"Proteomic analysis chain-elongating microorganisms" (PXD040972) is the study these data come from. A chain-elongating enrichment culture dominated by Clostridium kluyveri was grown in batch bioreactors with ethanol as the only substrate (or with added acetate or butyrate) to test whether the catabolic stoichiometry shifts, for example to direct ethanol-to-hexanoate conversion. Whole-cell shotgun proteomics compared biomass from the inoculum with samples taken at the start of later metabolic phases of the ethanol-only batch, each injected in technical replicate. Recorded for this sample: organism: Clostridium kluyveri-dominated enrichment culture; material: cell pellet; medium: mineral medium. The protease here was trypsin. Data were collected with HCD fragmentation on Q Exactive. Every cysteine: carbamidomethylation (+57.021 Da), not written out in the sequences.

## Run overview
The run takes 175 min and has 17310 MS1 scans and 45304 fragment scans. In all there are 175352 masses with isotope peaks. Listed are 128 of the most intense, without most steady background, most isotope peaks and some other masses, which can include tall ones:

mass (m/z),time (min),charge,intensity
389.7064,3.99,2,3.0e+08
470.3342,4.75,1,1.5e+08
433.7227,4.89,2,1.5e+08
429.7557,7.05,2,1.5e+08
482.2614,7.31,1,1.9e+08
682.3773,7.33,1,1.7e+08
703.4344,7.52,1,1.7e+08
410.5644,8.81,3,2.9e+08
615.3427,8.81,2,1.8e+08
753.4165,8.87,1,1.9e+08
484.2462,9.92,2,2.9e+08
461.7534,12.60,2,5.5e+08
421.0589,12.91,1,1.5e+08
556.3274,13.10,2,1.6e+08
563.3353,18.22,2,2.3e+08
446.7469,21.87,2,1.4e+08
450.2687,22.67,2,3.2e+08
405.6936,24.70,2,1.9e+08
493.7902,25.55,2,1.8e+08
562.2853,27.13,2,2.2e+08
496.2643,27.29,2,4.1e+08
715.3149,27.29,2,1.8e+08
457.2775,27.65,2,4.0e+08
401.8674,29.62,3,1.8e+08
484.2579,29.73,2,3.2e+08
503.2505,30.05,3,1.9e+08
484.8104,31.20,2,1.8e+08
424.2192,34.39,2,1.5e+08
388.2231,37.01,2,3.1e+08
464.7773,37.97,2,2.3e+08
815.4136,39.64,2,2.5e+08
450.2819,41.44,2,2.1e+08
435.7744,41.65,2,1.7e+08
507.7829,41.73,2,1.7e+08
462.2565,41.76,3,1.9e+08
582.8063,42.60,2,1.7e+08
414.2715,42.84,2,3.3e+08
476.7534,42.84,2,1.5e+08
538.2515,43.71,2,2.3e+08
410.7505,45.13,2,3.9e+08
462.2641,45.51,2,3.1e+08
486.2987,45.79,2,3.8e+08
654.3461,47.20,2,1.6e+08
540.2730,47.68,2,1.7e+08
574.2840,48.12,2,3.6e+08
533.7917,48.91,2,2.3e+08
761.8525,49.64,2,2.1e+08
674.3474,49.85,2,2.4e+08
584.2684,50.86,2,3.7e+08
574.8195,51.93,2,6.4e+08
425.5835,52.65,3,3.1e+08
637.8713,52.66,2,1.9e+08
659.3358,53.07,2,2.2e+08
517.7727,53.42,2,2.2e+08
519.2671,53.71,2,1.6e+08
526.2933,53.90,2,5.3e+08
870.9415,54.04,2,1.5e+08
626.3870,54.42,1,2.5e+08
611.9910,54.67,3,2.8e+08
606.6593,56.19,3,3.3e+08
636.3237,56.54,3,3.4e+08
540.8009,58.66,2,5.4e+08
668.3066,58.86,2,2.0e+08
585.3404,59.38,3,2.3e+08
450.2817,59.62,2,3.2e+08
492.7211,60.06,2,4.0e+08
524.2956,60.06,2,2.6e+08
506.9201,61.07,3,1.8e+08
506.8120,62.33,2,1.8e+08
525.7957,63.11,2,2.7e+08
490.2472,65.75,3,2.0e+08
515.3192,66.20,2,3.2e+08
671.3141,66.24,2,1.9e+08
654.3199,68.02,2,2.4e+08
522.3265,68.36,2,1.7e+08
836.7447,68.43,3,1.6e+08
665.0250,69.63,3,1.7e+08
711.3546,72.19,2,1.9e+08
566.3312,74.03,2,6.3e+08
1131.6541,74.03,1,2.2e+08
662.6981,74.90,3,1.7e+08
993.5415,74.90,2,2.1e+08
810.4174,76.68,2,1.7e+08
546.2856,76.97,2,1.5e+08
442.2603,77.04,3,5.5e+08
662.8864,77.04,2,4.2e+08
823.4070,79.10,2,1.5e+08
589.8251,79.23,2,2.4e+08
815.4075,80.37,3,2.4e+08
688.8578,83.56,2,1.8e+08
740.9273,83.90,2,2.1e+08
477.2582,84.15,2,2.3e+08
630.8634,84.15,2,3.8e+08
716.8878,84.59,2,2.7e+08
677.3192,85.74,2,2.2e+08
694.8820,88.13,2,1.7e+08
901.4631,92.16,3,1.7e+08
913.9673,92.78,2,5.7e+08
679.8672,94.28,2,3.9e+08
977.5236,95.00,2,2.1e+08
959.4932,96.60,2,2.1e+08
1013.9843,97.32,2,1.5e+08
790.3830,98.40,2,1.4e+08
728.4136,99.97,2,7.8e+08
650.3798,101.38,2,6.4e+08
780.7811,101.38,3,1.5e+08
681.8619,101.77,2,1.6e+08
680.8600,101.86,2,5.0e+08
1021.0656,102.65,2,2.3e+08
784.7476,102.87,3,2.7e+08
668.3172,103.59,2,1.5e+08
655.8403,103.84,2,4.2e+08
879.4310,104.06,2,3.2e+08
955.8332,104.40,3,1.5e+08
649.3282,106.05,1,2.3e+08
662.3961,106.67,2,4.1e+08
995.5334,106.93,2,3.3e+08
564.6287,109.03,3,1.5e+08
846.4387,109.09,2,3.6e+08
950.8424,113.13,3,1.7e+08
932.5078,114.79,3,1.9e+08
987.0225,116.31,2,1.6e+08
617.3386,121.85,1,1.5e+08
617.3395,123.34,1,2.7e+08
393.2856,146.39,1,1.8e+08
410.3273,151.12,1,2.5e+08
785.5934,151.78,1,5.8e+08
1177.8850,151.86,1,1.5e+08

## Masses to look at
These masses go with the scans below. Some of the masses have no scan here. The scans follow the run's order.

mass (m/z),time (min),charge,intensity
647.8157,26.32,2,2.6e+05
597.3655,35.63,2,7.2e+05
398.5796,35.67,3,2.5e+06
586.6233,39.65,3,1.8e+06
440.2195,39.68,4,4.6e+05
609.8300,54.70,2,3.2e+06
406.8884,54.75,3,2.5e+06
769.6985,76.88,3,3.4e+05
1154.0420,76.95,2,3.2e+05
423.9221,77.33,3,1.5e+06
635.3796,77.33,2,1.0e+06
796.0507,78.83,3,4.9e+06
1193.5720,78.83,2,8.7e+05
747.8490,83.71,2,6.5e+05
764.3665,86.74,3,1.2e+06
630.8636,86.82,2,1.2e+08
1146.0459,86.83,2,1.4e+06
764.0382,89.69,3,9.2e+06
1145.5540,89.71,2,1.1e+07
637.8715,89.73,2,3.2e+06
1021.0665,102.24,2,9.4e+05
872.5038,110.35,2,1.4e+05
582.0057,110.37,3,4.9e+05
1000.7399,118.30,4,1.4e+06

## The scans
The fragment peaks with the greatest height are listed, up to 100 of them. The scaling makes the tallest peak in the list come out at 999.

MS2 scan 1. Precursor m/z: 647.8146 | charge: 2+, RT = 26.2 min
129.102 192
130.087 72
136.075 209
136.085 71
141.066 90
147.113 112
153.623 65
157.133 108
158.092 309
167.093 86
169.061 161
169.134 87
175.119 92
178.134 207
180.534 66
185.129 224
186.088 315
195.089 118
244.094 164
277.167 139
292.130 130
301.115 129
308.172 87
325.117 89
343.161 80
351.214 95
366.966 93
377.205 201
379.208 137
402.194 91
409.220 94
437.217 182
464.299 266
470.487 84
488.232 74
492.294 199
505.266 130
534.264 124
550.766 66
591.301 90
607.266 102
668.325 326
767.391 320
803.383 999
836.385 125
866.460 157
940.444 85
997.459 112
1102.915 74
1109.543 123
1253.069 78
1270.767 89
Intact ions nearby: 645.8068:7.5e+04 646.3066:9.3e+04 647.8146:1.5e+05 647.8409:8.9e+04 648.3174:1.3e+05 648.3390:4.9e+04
Candidate: NADQVVYQTEK - 99%
Fragment assignments: 668.325: y5, 767.391: y6, 186.088: b2, 158.092: a2, 136.075: Imm-Y, 377.205: y3, 129.102: y1-H2O, 169.061: b2-NH3, 866.460: y7, 505.266: y4, 301.115: b3, 1109.543: y9, 147.113: y1, 343.161: int DQV, 488.232: y4-NH3, 130.087: y1-NH3

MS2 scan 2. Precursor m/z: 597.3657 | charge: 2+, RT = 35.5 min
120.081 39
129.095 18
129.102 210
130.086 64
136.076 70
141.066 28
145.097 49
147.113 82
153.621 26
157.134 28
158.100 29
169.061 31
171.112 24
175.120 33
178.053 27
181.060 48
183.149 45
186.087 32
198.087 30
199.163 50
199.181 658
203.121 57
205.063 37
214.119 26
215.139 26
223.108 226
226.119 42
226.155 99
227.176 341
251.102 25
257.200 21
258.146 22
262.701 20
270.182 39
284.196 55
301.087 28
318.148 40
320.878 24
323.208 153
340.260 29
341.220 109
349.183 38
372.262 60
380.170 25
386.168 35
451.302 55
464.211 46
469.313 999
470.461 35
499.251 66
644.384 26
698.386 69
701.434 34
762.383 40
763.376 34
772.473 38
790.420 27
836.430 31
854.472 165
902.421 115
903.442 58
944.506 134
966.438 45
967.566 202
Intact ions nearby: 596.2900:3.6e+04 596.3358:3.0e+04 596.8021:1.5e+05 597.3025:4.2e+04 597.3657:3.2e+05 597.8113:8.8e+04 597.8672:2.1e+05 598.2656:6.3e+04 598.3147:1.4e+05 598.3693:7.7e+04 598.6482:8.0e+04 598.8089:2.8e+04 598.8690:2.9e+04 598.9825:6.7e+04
Candidate: ILLGVNDPPKK - 99%
Fragment assignments: 469.313: y4, 199.181: a2, 227.176: b2, 129.102: y1-H2O, 967.566: y9, 854.472: y8, 323.208: int PPK, 226.155: int PK, 147.113: y1, 698.386: y6, 130.086: y1-NH3, 372.262: y3, 284.196: int LLG, 451.302: y4-H2O, 270.182: int LGV, 386.168: int GVND, 340.260: b3, 214.119: int VN, 171.112: int LG, 257.200: y2-H2O

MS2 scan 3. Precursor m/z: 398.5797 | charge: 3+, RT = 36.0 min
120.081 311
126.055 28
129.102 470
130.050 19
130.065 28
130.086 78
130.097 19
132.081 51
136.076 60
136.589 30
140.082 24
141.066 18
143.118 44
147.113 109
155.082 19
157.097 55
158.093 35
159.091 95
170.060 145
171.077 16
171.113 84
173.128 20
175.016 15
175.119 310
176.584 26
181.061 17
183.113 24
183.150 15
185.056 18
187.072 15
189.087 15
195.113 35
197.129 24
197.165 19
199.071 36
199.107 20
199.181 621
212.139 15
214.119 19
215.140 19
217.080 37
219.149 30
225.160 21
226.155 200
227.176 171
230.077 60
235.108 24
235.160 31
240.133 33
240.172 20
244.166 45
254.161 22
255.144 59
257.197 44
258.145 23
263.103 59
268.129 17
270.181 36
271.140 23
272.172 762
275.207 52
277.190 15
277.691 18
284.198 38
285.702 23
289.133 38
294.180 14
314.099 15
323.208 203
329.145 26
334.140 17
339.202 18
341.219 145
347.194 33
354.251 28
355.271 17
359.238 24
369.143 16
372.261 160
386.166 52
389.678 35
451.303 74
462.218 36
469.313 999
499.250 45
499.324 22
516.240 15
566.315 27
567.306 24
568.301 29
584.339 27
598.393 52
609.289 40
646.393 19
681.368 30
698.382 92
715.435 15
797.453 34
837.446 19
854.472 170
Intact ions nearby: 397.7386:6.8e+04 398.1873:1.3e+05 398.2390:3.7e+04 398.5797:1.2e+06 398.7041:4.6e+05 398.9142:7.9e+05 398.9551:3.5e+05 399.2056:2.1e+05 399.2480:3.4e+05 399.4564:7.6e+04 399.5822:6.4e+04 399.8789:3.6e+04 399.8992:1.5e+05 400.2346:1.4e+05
The same neutral mass as scan 2, at another charge. Shared peaks include that scan's b2, y1, y3, y4, y6 and y8.
Candidate: ILLGVNDPPKK - 99%
Fragment assignments: 469.313: y4, 199.181: a2, 129.102: y1-H2O, 323.208: int PPK, 227.176: b2, 854.472: y8, 372.261: y3, 147.113: y1, 698.382: y6, 130.086: y1-NH3, 451.303: y4-H2O, 386.166: int GVND, 275.207: y2, 257.197: y2-H2O, 284.198: int LLG, 270.181: int LGV, 797.453: y7, 235.160: y4^2, 354.251: y3-H2O, 584.339: y5, 329.145: int VND, 271.140: int GVN, 837.446: y8-NH3

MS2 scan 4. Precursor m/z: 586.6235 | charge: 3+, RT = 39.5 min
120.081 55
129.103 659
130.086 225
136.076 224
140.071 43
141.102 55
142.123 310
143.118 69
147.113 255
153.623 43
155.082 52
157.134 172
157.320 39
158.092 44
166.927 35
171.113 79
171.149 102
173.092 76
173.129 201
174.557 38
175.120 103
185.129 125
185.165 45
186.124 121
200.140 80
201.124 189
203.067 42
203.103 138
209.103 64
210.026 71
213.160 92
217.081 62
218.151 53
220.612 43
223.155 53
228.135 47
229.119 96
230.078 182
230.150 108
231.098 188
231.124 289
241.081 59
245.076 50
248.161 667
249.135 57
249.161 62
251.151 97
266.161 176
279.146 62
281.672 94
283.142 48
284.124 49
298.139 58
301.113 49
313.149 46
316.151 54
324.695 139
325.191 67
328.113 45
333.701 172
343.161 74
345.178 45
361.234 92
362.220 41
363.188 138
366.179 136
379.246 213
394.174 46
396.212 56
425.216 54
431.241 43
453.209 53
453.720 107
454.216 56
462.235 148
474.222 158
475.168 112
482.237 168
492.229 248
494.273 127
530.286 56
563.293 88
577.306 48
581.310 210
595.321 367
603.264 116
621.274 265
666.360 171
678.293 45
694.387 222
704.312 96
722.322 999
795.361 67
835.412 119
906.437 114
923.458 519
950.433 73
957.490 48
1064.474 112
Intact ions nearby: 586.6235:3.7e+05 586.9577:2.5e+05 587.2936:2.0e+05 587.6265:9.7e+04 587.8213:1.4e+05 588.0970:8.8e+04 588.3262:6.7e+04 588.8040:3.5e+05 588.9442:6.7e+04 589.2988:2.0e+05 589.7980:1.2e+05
Candidate: KHIDSINDITEEDTK - 99%
Fragment assignments: 722.322: y6, 248.161: y2, 129.103: y1-H2O, 923.458: b8, 621.274: y5, 147.113: y1, 492.229: y4, 130.086: y1-NH3, 694.387: b6, 379.246: b3, 581.310: b5, 173.129: int SI-CO, 201.124: int SI, 231.098: int TE, 230.078: int ND, 266.161: b2, 474.222: y4-H2O, 462.235: b8^2, 363.188: y3, 203.103: int TE-CO, 366.179: int HID, 494.273: b4, 835.412: y7, 603.264: y5-H2O, 906.437: b8-NH3, 475.168: int TEED, 1064.474: y9, 230.150: y2-H2O, 453.720: b8-NH3^2, 251.151: int HI, 704.312: y6-H2O, 229.119: int ID, 361.234: b3-H2O, 563.293: b5-H2O, 200.140: int IN-CO, 173.092: y3-H2O^2, 343.161: int IND, 950.433: y8, 217.081: int DT, 298.139: int IDS-H2O, 249.135: b2-NH3, 396.212: b7-NH3^2, 316.151: int IDS, 223.155: int HI-CO, 453.209: int HIDS, 245.076: int ED, 228.135: int IN, 345.178: y3-H2O, 203.067: int DS, 362.220: b3-NH3

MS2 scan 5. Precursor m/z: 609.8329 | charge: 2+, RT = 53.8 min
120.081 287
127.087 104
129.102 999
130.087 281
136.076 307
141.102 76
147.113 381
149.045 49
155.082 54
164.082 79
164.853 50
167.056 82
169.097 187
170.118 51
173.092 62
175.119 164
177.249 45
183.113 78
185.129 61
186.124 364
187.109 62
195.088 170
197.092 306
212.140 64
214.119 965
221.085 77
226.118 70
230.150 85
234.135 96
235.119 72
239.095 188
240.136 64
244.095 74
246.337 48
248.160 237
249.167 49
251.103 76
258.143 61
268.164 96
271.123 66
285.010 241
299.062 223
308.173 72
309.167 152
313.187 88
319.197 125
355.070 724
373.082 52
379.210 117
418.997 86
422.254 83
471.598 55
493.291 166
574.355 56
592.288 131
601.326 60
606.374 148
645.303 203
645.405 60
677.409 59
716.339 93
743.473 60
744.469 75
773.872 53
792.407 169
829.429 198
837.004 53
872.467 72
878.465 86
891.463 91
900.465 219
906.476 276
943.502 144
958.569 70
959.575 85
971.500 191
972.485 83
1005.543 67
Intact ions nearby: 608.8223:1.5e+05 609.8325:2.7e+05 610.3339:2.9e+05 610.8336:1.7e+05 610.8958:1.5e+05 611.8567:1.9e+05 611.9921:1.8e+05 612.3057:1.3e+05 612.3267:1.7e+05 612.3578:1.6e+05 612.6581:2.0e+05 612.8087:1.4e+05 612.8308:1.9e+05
Candidate: MRIEDALAATK - 90%
Fragment assignments: 129.102: y1-H2O, 147.113: y1, 130.087: y1-NH3, 248.160: y2, 900.465: b8, 645.303: b5, 829.429: b7, 971.500: b9, 943.502: a9, 319.197: y3, 716.339: b6, 230.150: y2-H2O, 872.467: a8, 271.123: b2-NH3, 574.355: y6

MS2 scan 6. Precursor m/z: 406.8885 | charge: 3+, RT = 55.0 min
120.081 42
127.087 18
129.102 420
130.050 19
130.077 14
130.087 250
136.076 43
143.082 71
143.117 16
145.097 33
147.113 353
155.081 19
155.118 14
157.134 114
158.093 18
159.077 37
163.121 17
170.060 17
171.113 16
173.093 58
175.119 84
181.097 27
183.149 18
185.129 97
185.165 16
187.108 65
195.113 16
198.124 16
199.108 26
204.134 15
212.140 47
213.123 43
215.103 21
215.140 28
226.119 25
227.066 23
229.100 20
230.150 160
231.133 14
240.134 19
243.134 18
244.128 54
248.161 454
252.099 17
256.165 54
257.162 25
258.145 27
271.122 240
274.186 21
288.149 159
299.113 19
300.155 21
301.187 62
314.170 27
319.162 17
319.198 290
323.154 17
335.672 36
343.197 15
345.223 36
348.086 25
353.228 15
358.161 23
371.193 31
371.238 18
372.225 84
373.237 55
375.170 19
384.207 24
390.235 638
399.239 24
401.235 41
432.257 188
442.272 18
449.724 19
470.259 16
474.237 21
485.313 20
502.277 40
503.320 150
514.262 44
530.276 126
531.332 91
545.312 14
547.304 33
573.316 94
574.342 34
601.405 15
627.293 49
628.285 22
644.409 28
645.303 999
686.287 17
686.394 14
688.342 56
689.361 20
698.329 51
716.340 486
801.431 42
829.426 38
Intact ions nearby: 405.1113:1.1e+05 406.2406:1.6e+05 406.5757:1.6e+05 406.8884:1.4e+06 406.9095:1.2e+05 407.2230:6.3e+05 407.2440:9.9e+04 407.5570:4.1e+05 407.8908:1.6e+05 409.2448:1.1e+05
Same neutral mass as scan 5, at another charge. Shared peaks include scan 5's b5, b6, b7, y1, y2 and y3.
Candidate: MRIEDALAATK - 99%
Fragment assignments: 645.303: b5, 390.235: y4, 716.340: b6, 248.161: y2, 129.102: y1-H2O, 147.113: y1, 319.198: y3, 130.087: y1-NH3, 271.122: b2-NH3, 230.150: y2-H2O, 288.149: b2, 503.320: y5, 530.276: b4, 157.134: int AL-CO, 185.129: int AL, 372.225: y4-H2O, 143.082: int AA, 187.108: y4-NH3^2, 301.187: y3-H2O, 173.093: int AT, 688.342: a6, 373.237: a3, 244.128: int AAT, 256.165: int ALA, 698.329: b6-H2O, 627.293: b5-H2O, 514.262: int RIED, 801.431: a7, 401.235: b3, 829.426: b7, 145.097: int AT-CO, 371.193: int DALA, 215.140: int IE-CO, 226.119: int AAT-H2O, 384.207: b3-NH3, 399.239: int RIE, 358.161: int IED, 300.155: int DAL, 485.313: y5-H2O, 155.081: int AT-H2O, 243.134: int IE, 323.154: b5^2, 231.133: y2-NH3

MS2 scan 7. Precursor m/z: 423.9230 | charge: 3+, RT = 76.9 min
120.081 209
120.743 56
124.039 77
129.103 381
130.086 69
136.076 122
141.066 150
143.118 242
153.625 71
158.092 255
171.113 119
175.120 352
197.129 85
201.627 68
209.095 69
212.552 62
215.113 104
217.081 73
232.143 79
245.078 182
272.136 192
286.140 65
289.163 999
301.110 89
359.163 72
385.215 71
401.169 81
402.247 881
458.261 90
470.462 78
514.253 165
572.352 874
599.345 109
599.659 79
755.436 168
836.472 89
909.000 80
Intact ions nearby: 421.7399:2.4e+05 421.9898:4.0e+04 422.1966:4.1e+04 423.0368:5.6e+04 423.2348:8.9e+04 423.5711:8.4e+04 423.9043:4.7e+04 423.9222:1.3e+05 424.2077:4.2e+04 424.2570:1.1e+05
Candidate: LKDEIVGLLGGR - 98%
Fragment assignments: 289.163: y3, 402.247: y4, 572.352: y6, 175.120: y1, 158.092: y1-NH3, 143.118: int GL-CO, 272.136: y3-NH3, 245.078: int DE, 755.436: b7, 171.113: int GL, 599.345: b5, 215.113: y2-NH3, 232.143: y2, 217.081: int DE-CO, 385.215: y4-NH3, 201.627: y4^2

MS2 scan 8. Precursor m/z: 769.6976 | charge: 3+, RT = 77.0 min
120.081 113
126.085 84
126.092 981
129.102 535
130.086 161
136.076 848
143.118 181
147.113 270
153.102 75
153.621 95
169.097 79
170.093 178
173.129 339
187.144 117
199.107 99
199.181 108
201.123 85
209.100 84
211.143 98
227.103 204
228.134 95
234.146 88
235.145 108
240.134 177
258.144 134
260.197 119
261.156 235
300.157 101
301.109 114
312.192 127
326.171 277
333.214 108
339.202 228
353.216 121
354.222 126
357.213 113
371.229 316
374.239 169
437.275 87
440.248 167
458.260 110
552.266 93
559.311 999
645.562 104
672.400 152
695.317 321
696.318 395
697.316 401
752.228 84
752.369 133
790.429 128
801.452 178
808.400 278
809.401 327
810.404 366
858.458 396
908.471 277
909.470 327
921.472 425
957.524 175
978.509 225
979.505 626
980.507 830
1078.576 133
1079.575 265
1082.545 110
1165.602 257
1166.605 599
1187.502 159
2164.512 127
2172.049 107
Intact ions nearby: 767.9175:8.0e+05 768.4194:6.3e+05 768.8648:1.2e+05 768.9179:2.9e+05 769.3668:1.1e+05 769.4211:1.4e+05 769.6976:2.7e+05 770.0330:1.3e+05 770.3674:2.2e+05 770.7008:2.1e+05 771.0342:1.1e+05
Candidate: AGVEEGM(ox)GPGGGTAYVN(deam)AIPEVSK - 85%; or other - 15%
Fragment assignments: 559.311: y5, 136.076: Imm-Y, 129.102: y1-H2O, 858.458: y8, 809.401: y17^2, 326.171: int PEV, 147.113: y1, 957.524: y9, 130.086: y1-NH3, 1187.502: b14, 672.400: y6, 333.214: y3, 2172.049: y23-CH4SO, 300.157: int N(deam)AI, 228.134: b3, 234.146: y2

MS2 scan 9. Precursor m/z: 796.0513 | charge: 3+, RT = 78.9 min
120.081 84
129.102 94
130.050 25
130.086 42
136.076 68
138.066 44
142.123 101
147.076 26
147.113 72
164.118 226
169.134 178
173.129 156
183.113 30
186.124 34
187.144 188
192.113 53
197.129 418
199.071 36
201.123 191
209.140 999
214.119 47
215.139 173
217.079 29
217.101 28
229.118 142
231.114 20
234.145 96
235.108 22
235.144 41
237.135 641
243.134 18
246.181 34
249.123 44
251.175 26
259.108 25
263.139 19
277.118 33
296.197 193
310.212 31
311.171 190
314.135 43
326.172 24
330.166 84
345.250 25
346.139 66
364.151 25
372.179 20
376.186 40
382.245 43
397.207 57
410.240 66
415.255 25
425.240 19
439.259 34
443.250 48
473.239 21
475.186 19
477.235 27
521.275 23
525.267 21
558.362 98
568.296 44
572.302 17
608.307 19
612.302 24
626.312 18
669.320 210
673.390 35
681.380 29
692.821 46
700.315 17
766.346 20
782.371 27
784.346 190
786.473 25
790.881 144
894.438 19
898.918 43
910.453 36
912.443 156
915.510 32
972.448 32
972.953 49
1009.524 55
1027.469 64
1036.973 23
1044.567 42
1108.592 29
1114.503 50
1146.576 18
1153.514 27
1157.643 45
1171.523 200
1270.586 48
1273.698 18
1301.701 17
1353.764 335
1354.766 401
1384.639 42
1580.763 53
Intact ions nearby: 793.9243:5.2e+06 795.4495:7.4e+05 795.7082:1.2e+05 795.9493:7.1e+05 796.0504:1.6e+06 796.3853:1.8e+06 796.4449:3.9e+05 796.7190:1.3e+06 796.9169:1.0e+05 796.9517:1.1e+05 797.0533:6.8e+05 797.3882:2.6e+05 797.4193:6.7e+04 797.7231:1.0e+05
Candidate: ITVEFSEPVNVGSNEN(deam)GSGAYSK - 85%; or other - 15%
Fragment assignments: 197.129: b2-H2O, 669.320: y7, 296.197: b3-H2O, 311.171: int PVN, 784.346: y8, 187.144: a2, 215.139: b2, 234.145: y2, 129.102: y1-H2O, 330.166: int TVE, 120.081: Imm-F, 147.113: y1, 136.076: Imm-Y, 346.139: int EFS-H2O, 410.240: int PVNV, 397.207: y3, 443.250: b4, 314.135: int SEP, 130.086: y1-NH3, 376.186: int VEF, 477.235: int TVEF, 364.151: int EFS, 415.255: a4, 612.302: y6, 326.172: int EPV, 525.267: y5, 425.240: b4-H2O, 263.139: y5^2, 572.302: b5-H2O

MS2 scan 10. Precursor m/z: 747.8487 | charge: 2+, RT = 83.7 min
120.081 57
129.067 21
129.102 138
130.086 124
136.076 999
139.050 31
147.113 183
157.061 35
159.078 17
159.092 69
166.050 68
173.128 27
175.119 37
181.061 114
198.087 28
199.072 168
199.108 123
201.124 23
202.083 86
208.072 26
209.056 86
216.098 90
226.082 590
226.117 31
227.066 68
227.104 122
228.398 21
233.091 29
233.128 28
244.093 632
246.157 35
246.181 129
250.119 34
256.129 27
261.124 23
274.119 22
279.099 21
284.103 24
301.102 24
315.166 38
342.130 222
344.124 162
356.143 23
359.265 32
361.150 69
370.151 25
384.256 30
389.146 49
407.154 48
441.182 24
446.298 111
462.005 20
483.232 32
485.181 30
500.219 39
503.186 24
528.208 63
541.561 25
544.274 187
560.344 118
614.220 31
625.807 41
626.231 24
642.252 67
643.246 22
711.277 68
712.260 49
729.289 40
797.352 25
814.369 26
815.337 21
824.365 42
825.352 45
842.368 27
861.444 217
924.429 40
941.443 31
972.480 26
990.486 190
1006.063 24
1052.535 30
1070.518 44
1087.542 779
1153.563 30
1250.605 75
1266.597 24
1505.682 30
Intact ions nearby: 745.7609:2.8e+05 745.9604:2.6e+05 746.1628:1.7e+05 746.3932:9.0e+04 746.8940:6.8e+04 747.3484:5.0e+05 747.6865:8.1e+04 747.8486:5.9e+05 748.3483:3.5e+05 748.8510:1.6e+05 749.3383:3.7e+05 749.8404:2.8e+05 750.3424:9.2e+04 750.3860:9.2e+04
Candidate: ENYPEDWNSIVK picked at isotope +1 - 99%
Fragment assignments: 136.076: Imm-Y, 1087.542: y9, 244.093: b2, 226.082: b2-H2O, 342.130: int PED, 861.444: y7, 990.486: y8, 544.274: y9^2, 147.113: y1, 129.102: y1-H2O, 246.181: y2, 130.086: y1-NH3, 199.108: int PE-CO, 227.104: int PE, 560.344: y5, 446.298: y4, 216.098: a2, 202.083: int NS, 1250.605: y10, 159.092: Imm-W, 227.066: b2-NH3, 642.252: int PEDWN, 528.208: int PEDW, 389.146: b3-H2O, 407.154: b3, 1070.518: y9-NH3, 625.807: y10^2, 729.289: int PEDWNS, 315.166: int NSI, 359.265: y3, 233.128: int YP-CO, 173.128: int SI-CO, 972.480: y8-H2O, 503.186: int DWNS, 261.124: int YP, 201.124: int SI

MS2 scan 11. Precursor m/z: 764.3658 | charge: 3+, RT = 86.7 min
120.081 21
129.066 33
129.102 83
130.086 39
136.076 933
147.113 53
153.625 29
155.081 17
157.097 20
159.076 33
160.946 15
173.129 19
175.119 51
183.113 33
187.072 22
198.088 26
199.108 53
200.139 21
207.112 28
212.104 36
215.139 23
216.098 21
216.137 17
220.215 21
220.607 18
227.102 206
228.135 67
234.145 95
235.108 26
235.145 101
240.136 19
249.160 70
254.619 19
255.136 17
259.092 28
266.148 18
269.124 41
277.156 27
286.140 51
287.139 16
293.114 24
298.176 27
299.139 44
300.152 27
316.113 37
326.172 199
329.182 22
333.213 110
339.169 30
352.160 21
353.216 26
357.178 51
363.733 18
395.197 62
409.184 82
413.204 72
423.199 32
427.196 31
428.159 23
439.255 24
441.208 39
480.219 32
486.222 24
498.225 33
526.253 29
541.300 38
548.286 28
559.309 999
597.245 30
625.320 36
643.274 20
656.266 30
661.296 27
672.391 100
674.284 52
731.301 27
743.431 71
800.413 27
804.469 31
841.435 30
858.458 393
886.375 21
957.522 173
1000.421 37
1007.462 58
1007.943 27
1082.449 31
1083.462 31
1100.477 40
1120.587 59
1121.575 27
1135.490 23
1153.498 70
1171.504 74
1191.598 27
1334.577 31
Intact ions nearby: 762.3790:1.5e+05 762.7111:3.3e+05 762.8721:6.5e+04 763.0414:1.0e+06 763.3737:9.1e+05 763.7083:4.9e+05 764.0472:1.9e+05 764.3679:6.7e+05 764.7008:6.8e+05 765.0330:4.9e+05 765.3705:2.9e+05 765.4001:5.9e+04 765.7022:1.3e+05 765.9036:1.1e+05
Against scan 8, this peptide measures about 16.00 Da lighter. Recurring here: that scan's b3, y1, y2, y3, y5, y6, y8 and y9. Shifted by that mass: that scan's b14 to 1171.504.
Candidate: AGVEEGMGPGGGTAYVN(deam)AIPEVSK - 99%
Fragment assignments: 559.309: y5, 136.076: Imm-Y, 858.458: y8, 227.102: int PE, 326.172: int PEV, 957.522: y9, 333.213: y3, 672.391: y6, 234.145: y2, 129.102: y1-H2O, 1171.504: b14, 413.204: int PEVS, 743.431: y7, 1153.498: b14-H2O, 228.135: b3, 1120.587: y10, 147.113: y1, 199.108: int PE-CO, 674.284: b7, 357.178: b4, 286.140: int GVE, 269.124: int GPGG, 1100.477: b13, 441.208: int PGGGTA, 130.086: y1-NH3, 541.300: y5-H2O, 316.113: int EEG, 212.104: int GPG, 159.076: int GT, 129.066: b2, 1334.577: b15, 1082.449: b13-H2O, 339.169: b4-H2O, 656.266: b7-H2O, 841.435: y8-NH3, 207.112: int AY-CO, 259.092: int EE, 800.413: y17-H2O^2, 731.301: b8, 235.108: int AY, 198.088: int GGT-H2O, 439.255: int IPEV, 486.222: b5, 329.182: a4, 187.072: int EG, 216.098: int GGT, 200.139: a3, 157.097: int GV, 216.137: y2-H2O, 155.081: int GP

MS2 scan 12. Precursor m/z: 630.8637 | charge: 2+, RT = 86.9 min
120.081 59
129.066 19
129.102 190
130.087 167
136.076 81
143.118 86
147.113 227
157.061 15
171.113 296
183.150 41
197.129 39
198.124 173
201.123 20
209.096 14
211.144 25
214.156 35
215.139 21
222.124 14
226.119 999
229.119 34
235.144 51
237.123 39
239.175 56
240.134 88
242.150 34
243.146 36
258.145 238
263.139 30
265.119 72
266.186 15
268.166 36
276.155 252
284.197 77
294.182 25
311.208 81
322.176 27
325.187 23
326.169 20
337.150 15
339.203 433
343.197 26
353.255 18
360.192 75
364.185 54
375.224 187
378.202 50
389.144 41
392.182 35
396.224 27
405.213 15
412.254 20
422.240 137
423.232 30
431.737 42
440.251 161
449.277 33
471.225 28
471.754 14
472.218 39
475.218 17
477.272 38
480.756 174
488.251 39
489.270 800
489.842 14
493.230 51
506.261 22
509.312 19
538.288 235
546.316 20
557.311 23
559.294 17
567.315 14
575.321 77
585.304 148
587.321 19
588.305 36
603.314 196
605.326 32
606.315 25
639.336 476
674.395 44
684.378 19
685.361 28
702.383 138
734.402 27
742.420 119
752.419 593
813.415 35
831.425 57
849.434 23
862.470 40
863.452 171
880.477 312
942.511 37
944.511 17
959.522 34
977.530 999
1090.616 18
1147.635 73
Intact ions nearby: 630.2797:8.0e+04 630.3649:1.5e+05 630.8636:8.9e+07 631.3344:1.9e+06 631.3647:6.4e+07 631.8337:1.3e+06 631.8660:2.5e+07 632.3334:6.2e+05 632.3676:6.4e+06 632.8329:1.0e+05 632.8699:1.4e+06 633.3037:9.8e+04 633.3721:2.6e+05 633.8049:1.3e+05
Candidate: LGIPQITYVEK - 99%
Fragment assignments: 226.119: int PQ, 977.530: y8, 489.270: y8^2, 752.419: y6, 639.336: y5, 339.203: int IPQ, 880.477: y7, 171.113: b2, 276.155: y2, 258.145: y2-H2O, 538.288: y4, 147.113: y1, 603.314: int PQITY, 129.102: y1-H2O, 375.224: y3, 480.756: y8-NH3^2, 198.124: int PQ-CO, 863.452: y7-NH3, 130.087: y1-NH3, 440.251: int PQIT, 702.383: int PQITYV, 143.118: a2, 136.076: Imm-Y, 284.197: b3, 360.192: int ITY-H2O, 1147.635: y10, 265.119: int TY, 364.185: int TYV, 493.230: int TYVE, 235.144: int YV-CO, 378.202: int ITY, 431.737: y7-H2O^2, 183.150: int IP-CO, 862.470: y7-H2O, 197.129: int IT-H2O, 237.123: int TY-CO, 477.272: int ITYV, 268.166: int GIP, 392.182: int YVE, 214.156: int QI-CO, 229.119: int VE, 959.522: y8-H2O, 242.150: int QI, 263.139: int YV, 396.224: int GIPQ, 734.402: y6-H2O, 343.197: int QIT, 211.144: int IP, 325.187: int QIT-H2O, 506.261: int QITY, 215.139: int IT, 201.123: int VE-CO, 509.312: b5, 1090.616: y9, 266.186: b3-H2O

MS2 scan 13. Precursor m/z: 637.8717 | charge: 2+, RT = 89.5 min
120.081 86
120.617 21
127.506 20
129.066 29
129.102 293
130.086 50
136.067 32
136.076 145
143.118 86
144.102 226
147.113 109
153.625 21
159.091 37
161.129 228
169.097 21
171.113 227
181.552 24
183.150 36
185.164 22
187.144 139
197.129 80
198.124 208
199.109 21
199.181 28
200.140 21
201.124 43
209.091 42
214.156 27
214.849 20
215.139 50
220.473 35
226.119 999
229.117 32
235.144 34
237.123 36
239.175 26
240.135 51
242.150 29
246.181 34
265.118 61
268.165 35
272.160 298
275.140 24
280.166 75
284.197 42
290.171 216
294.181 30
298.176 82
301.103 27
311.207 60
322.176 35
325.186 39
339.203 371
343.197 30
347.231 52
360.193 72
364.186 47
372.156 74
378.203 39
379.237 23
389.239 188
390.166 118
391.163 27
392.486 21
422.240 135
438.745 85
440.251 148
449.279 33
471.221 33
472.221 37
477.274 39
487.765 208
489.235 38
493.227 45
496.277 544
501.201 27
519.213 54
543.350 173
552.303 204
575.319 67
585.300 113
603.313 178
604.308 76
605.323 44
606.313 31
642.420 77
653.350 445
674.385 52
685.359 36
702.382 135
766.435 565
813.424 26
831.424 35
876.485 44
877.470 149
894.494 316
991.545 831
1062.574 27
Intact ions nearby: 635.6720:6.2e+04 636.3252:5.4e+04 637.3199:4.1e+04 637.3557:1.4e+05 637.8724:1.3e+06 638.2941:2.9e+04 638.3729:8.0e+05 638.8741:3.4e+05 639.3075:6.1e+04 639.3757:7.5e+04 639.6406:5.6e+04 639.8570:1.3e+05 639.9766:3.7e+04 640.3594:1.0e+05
Compared with scan 12, the neutral mass is about 14.02 Da heavier. The peaks in common include scan 12's b2, b3 and y1. Shifted by that mass: scan 12's y2 to 290.171, y3 to 389.239, y4 to 552.303, y5 to 653.350, y6 to 766.435.
Candidate: LGIPQITYVE(me)K - 85%; or other - 15%
Fragment assignments: 226.119: int PQ, 991.545: y8, 766.435: y6, 496.277: y8^2, 653.350: y5, 339.203: int IPQ, 894.494: y7, 272.160: y2-H2O, 129.102: y1-H2O, 171.113: b2, 290.171: y2, 198.124: int PQ-CO, 487.765: y8-NH3^2, 552.303: y4, 389.239: y3, 603.313: int PQITY, 877.470: y7-NH3, 440.251: int PQIT, 136.076: Imm-Y, 187.144: int IT-CO, 702.382: int PQITYV, 147.113: y1, 143.118: a2, 438.745: y7-H2O^2, 197.129: int IT-H2O, 360.193: int ITY-H2O, 265.118: int TY, 130.086: y1-NH3, 215.139: int IT, 364.186: int TYV, 876.485: y7-H2O, 284.197: b3, 378.203: int ITY, 325.186: int QIT-H2O, 477.274: int ITYV, 237.123: int TY-CO, 268.165: int GIP, 343.197: int QIT, 242.150: int QI, 214.156: int QI-CO

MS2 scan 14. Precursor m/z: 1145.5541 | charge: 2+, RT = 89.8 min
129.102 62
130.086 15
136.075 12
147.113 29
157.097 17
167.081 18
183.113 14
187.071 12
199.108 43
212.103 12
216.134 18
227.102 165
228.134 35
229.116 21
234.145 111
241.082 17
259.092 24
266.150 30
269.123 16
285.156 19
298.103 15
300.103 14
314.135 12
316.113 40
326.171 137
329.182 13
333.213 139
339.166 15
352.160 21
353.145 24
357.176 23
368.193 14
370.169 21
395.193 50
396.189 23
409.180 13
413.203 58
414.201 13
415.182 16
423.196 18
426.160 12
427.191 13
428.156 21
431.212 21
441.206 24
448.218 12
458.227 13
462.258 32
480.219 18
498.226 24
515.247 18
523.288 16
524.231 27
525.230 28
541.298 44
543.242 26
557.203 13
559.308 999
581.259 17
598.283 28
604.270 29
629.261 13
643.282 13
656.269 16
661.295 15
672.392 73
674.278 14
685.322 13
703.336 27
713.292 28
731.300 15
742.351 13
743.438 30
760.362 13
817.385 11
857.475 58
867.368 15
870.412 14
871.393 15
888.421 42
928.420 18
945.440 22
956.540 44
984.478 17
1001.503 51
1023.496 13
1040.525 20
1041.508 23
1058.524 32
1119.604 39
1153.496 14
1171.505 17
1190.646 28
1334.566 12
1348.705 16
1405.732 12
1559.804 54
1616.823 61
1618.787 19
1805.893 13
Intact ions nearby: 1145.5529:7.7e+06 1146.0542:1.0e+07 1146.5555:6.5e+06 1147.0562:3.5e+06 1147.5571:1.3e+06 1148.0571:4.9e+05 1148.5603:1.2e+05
Against scan 11, this peptide measures about 0.98 Da lighter. Shared peaks include scan 11's b8, b14, b15, y1, y2, y3, y5 and y6. Shifted by that mass: that scan's y8 to 857.475, y9 to 956.540, y10 to 1119.604.
Candidate: AGVEEGMGPGGGTAYVNAIPEVSK - 98%
Fragment assignments: 559.308: y5, 227.102: int PE, 333.213: y3, 326.171: int PEV, 234.145: y2, 672.392: y6, 129.102: y1-H2O, 1616.823: y17, 857.475: y8, 413.203: int PEVS, 1559.804: y16, 956.540: y9, 541.298: y5-H2O, 199.108: int PE-CO, 316.113: int EEG, 1119.604: y10, 228.134: b3, 462.258: y4, 147.113: y1, 713.292: b8-H2O, 1190.646: y11, 525.230: b6-H2O, 543.242: b6, 441.206: int PGGGTA, 259.092: int EE, 357.176: b4, 229.116: int VE, 370.169: int PGGGT, 285.156: int VNA, 216.134: y2-H2O, 515.247: a6, 241.082: int EE-H2O, 157.097: int GV, 1171.505: b14, 269.123: int GPGG, 656.269: b7-H2O, 415.182: int GVEE, 1348.705: y13, 298.103: int EEG-H2O, 731.300: b8, 339.166: b4-H2O, 867.368: b10-H2O, 130.086: y1-NH3, 674.278: b7, 1153.496: b14-H2O, 329.182: a4, 1405.732: y14, 136.075: Imm-Y, 187.071: int EG, 212.103: int GPG, 1334.566: b15, 448.218: int AYVN

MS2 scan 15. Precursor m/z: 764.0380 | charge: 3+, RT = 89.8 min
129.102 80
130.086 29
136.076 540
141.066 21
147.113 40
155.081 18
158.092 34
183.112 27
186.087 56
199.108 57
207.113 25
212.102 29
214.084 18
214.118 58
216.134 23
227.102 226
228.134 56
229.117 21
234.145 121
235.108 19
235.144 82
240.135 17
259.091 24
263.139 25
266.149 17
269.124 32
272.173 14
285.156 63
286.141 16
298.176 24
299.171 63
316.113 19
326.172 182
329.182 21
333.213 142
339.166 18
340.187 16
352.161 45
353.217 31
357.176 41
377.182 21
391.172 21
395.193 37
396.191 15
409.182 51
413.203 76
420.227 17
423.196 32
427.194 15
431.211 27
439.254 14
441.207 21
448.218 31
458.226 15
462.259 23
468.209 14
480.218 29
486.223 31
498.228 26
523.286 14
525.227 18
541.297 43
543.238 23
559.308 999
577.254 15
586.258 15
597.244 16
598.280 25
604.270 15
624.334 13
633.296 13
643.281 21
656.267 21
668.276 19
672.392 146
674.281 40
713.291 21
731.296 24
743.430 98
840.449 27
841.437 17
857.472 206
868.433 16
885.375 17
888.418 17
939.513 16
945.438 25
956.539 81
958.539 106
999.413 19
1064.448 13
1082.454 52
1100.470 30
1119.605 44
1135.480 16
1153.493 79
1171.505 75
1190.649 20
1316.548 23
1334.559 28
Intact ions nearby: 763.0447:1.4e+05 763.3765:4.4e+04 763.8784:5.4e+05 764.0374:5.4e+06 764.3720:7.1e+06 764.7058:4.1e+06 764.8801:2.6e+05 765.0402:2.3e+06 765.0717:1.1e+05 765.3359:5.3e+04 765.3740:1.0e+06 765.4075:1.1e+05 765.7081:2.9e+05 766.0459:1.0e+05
Same neutral mass as scan 14, in a different charge state and at about the same time. Recurring here: that scan's y3, y4, y5, y6, y8, y9, y10 and y11.
Candidate: AGVEEGMGPGGGTAYVNAIPEVSK - 99%
Fragment assignments: 559.308: y5, 136.076: Imm-Y, 227.102: int PE, 857.472: y8, 326.172: int PEV, 672.392: y6, 333.213: y3, 234.145: y2, 743.430: y7, 235.144: int YV-CO, 956.539: y9, 129.102: y1-H2O, 1153.493: b14-H2O, 413.203: int PEVS, 1171.505: b14, 299.171: int NAI, 285.156: int VNA, 214.118: int VN, 199.108: int PE-CO, 186.087: int NA, 228.134: b3, 1082.454: b13-H2O, 1119.605: y10, 541.297: y5-H2O, 357.176: b4, 147.113: y1, 674.281: b7, 158.092: int NA-CO, 269.124: int GPGG, 486.223: b5, 448.218: int AYVN, 1100.470: b13, 212.102: int GPG, 130.086: y1-NH3, 1334.559: b15, 840.449: y8-NH3, 263.139: int YV, 207.113: int AY-CO, 259.091: int EE, 731.296: b8, 462.259: y4, 216.134: y2-H2O, 1316.548: b15-H2O, 543.238: b6, 656.267: b7-H2O, 713.291: b8-H2O, 229.117: int VE, 441.207: int PGGGTA, 377.182: int YVN, 329.182: a4, 1190.649: y11, 316.113: int EEG, 999.413: b12, 235.108: int AY, 525.227: b6-H2O, 339.166: b4-H2O, 155.081: int GP, 885.375: b10, 939.513: y9-NH3, 286.141: int GVE, 340.187: int IPE, 458.226: a5, 439.254: int IPEV, 468.209: b5-H2O

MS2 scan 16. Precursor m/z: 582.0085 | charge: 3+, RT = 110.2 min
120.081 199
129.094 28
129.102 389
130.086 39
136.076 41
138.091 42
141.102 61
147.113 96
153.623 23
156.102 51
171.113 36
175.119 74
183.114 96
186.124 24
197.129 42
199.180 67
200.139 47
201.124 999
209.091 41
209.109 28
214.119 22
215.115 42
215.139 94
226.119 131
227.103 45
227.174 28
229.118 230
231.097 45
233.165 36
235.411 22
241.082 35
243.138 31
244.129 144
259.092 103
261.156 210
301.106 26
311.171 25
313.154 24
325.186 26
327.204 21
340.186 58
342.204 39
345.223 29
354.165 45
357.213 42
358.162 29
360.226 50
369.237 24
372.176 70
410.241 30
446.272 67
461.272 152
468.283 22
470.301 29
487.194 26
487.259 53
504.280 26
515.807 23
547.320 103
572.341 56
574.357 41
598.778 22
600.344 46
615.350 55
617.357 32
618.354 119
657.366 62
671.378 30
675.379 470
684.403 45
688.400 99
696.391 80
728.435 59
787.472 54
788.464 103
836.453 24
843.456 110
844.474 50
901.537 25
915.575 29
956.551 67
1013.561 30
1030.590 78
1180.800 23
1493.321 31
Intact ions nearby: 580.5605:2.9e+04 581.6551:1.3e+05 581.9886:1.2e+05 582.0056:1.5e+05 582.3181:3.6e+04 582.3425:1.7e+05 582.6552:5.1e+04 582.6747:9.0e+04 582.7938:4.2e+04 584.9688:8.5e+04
Candidate: DIKPEIFLIGATTLGR - 90%
Fragment assignments: 201.124: a2, 675.379: y7, 229.118: b2, 120.081: Imm-F, 618.354: y6, 843.456: b7, 788.464: y8, 547.320: y5, 215.139: int TL, 696.391: b6, 175.119: y1, 199.180: int LI-CO, 956.551: b8, 446.272: y4, 657.366: y7-H2O, 340.186: b3-NH3, 487.259: int PEIF, 600.344: y6-H2O, 227.103: int PE, 215.115: y2-NH3, 197.129: int TL-H2O, 357.213: b3, 209.091: int PE-H2O, 171.113: int IG, 345.223: y3, 227.174: int LI, 515.807: y10-H2O^2, 468.283: int IKPE

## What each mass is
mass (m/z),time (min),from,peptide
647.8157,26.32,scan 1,NADQVVYQTEK
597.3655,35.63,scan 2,ILLGVNDPPKK
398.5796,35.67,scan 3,ILLGVNDPPKK
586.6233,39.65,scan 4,KHIDSINDITEEDTK
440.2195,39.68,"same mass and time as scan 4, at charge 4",KHIDSINDITEEDTK
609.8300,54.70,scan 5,MRIEDALAATK
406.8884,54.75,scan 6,MRIEDALAATK
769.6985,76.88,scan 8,AGVEEGM(ox)GPGGGTAYVN(deam)AIPEVSK
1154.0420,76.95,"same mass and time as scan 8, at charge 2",AGVEEGM(ox)GPGGGTAYVN(deam)AIPEVSK
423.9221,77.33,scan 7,LKDEIVGLLGGR
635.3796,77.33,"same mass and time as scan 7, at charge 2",LKDEIVGLLGGR
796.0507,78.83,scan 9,ITVEFSEPVNVGSNEN(deam)GSGAYSK
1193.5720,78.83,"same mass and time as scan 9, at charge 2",ITVEFSEPVNVGSNEN(deam)GSGAYSK
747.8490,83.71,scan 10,ENYPEDWNSIVK picked at isotope +1
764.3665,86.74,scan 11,AGVEEGMGPGGGTAYVN(deam)AIPEVSK
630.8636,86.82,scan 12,LGIPQITYVEK
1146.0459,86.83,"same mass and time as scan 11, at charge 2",AGVEEGMGPGGGTAYVN(deam)AIPEVSK
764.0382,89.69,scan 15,AGVEEGMGPGGGTAYVNAIPEVSK
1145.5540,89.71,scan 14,AGVEEGMGPGGGTAYVNAIPEVSK
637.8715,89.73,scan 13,LGIPQITYVE(me)K
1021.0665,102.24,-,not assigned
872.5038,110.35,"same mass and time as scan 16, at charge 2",DIKPEIFLIGATTLGR
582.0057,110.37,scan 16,DIKPEIFLIGATTLGR
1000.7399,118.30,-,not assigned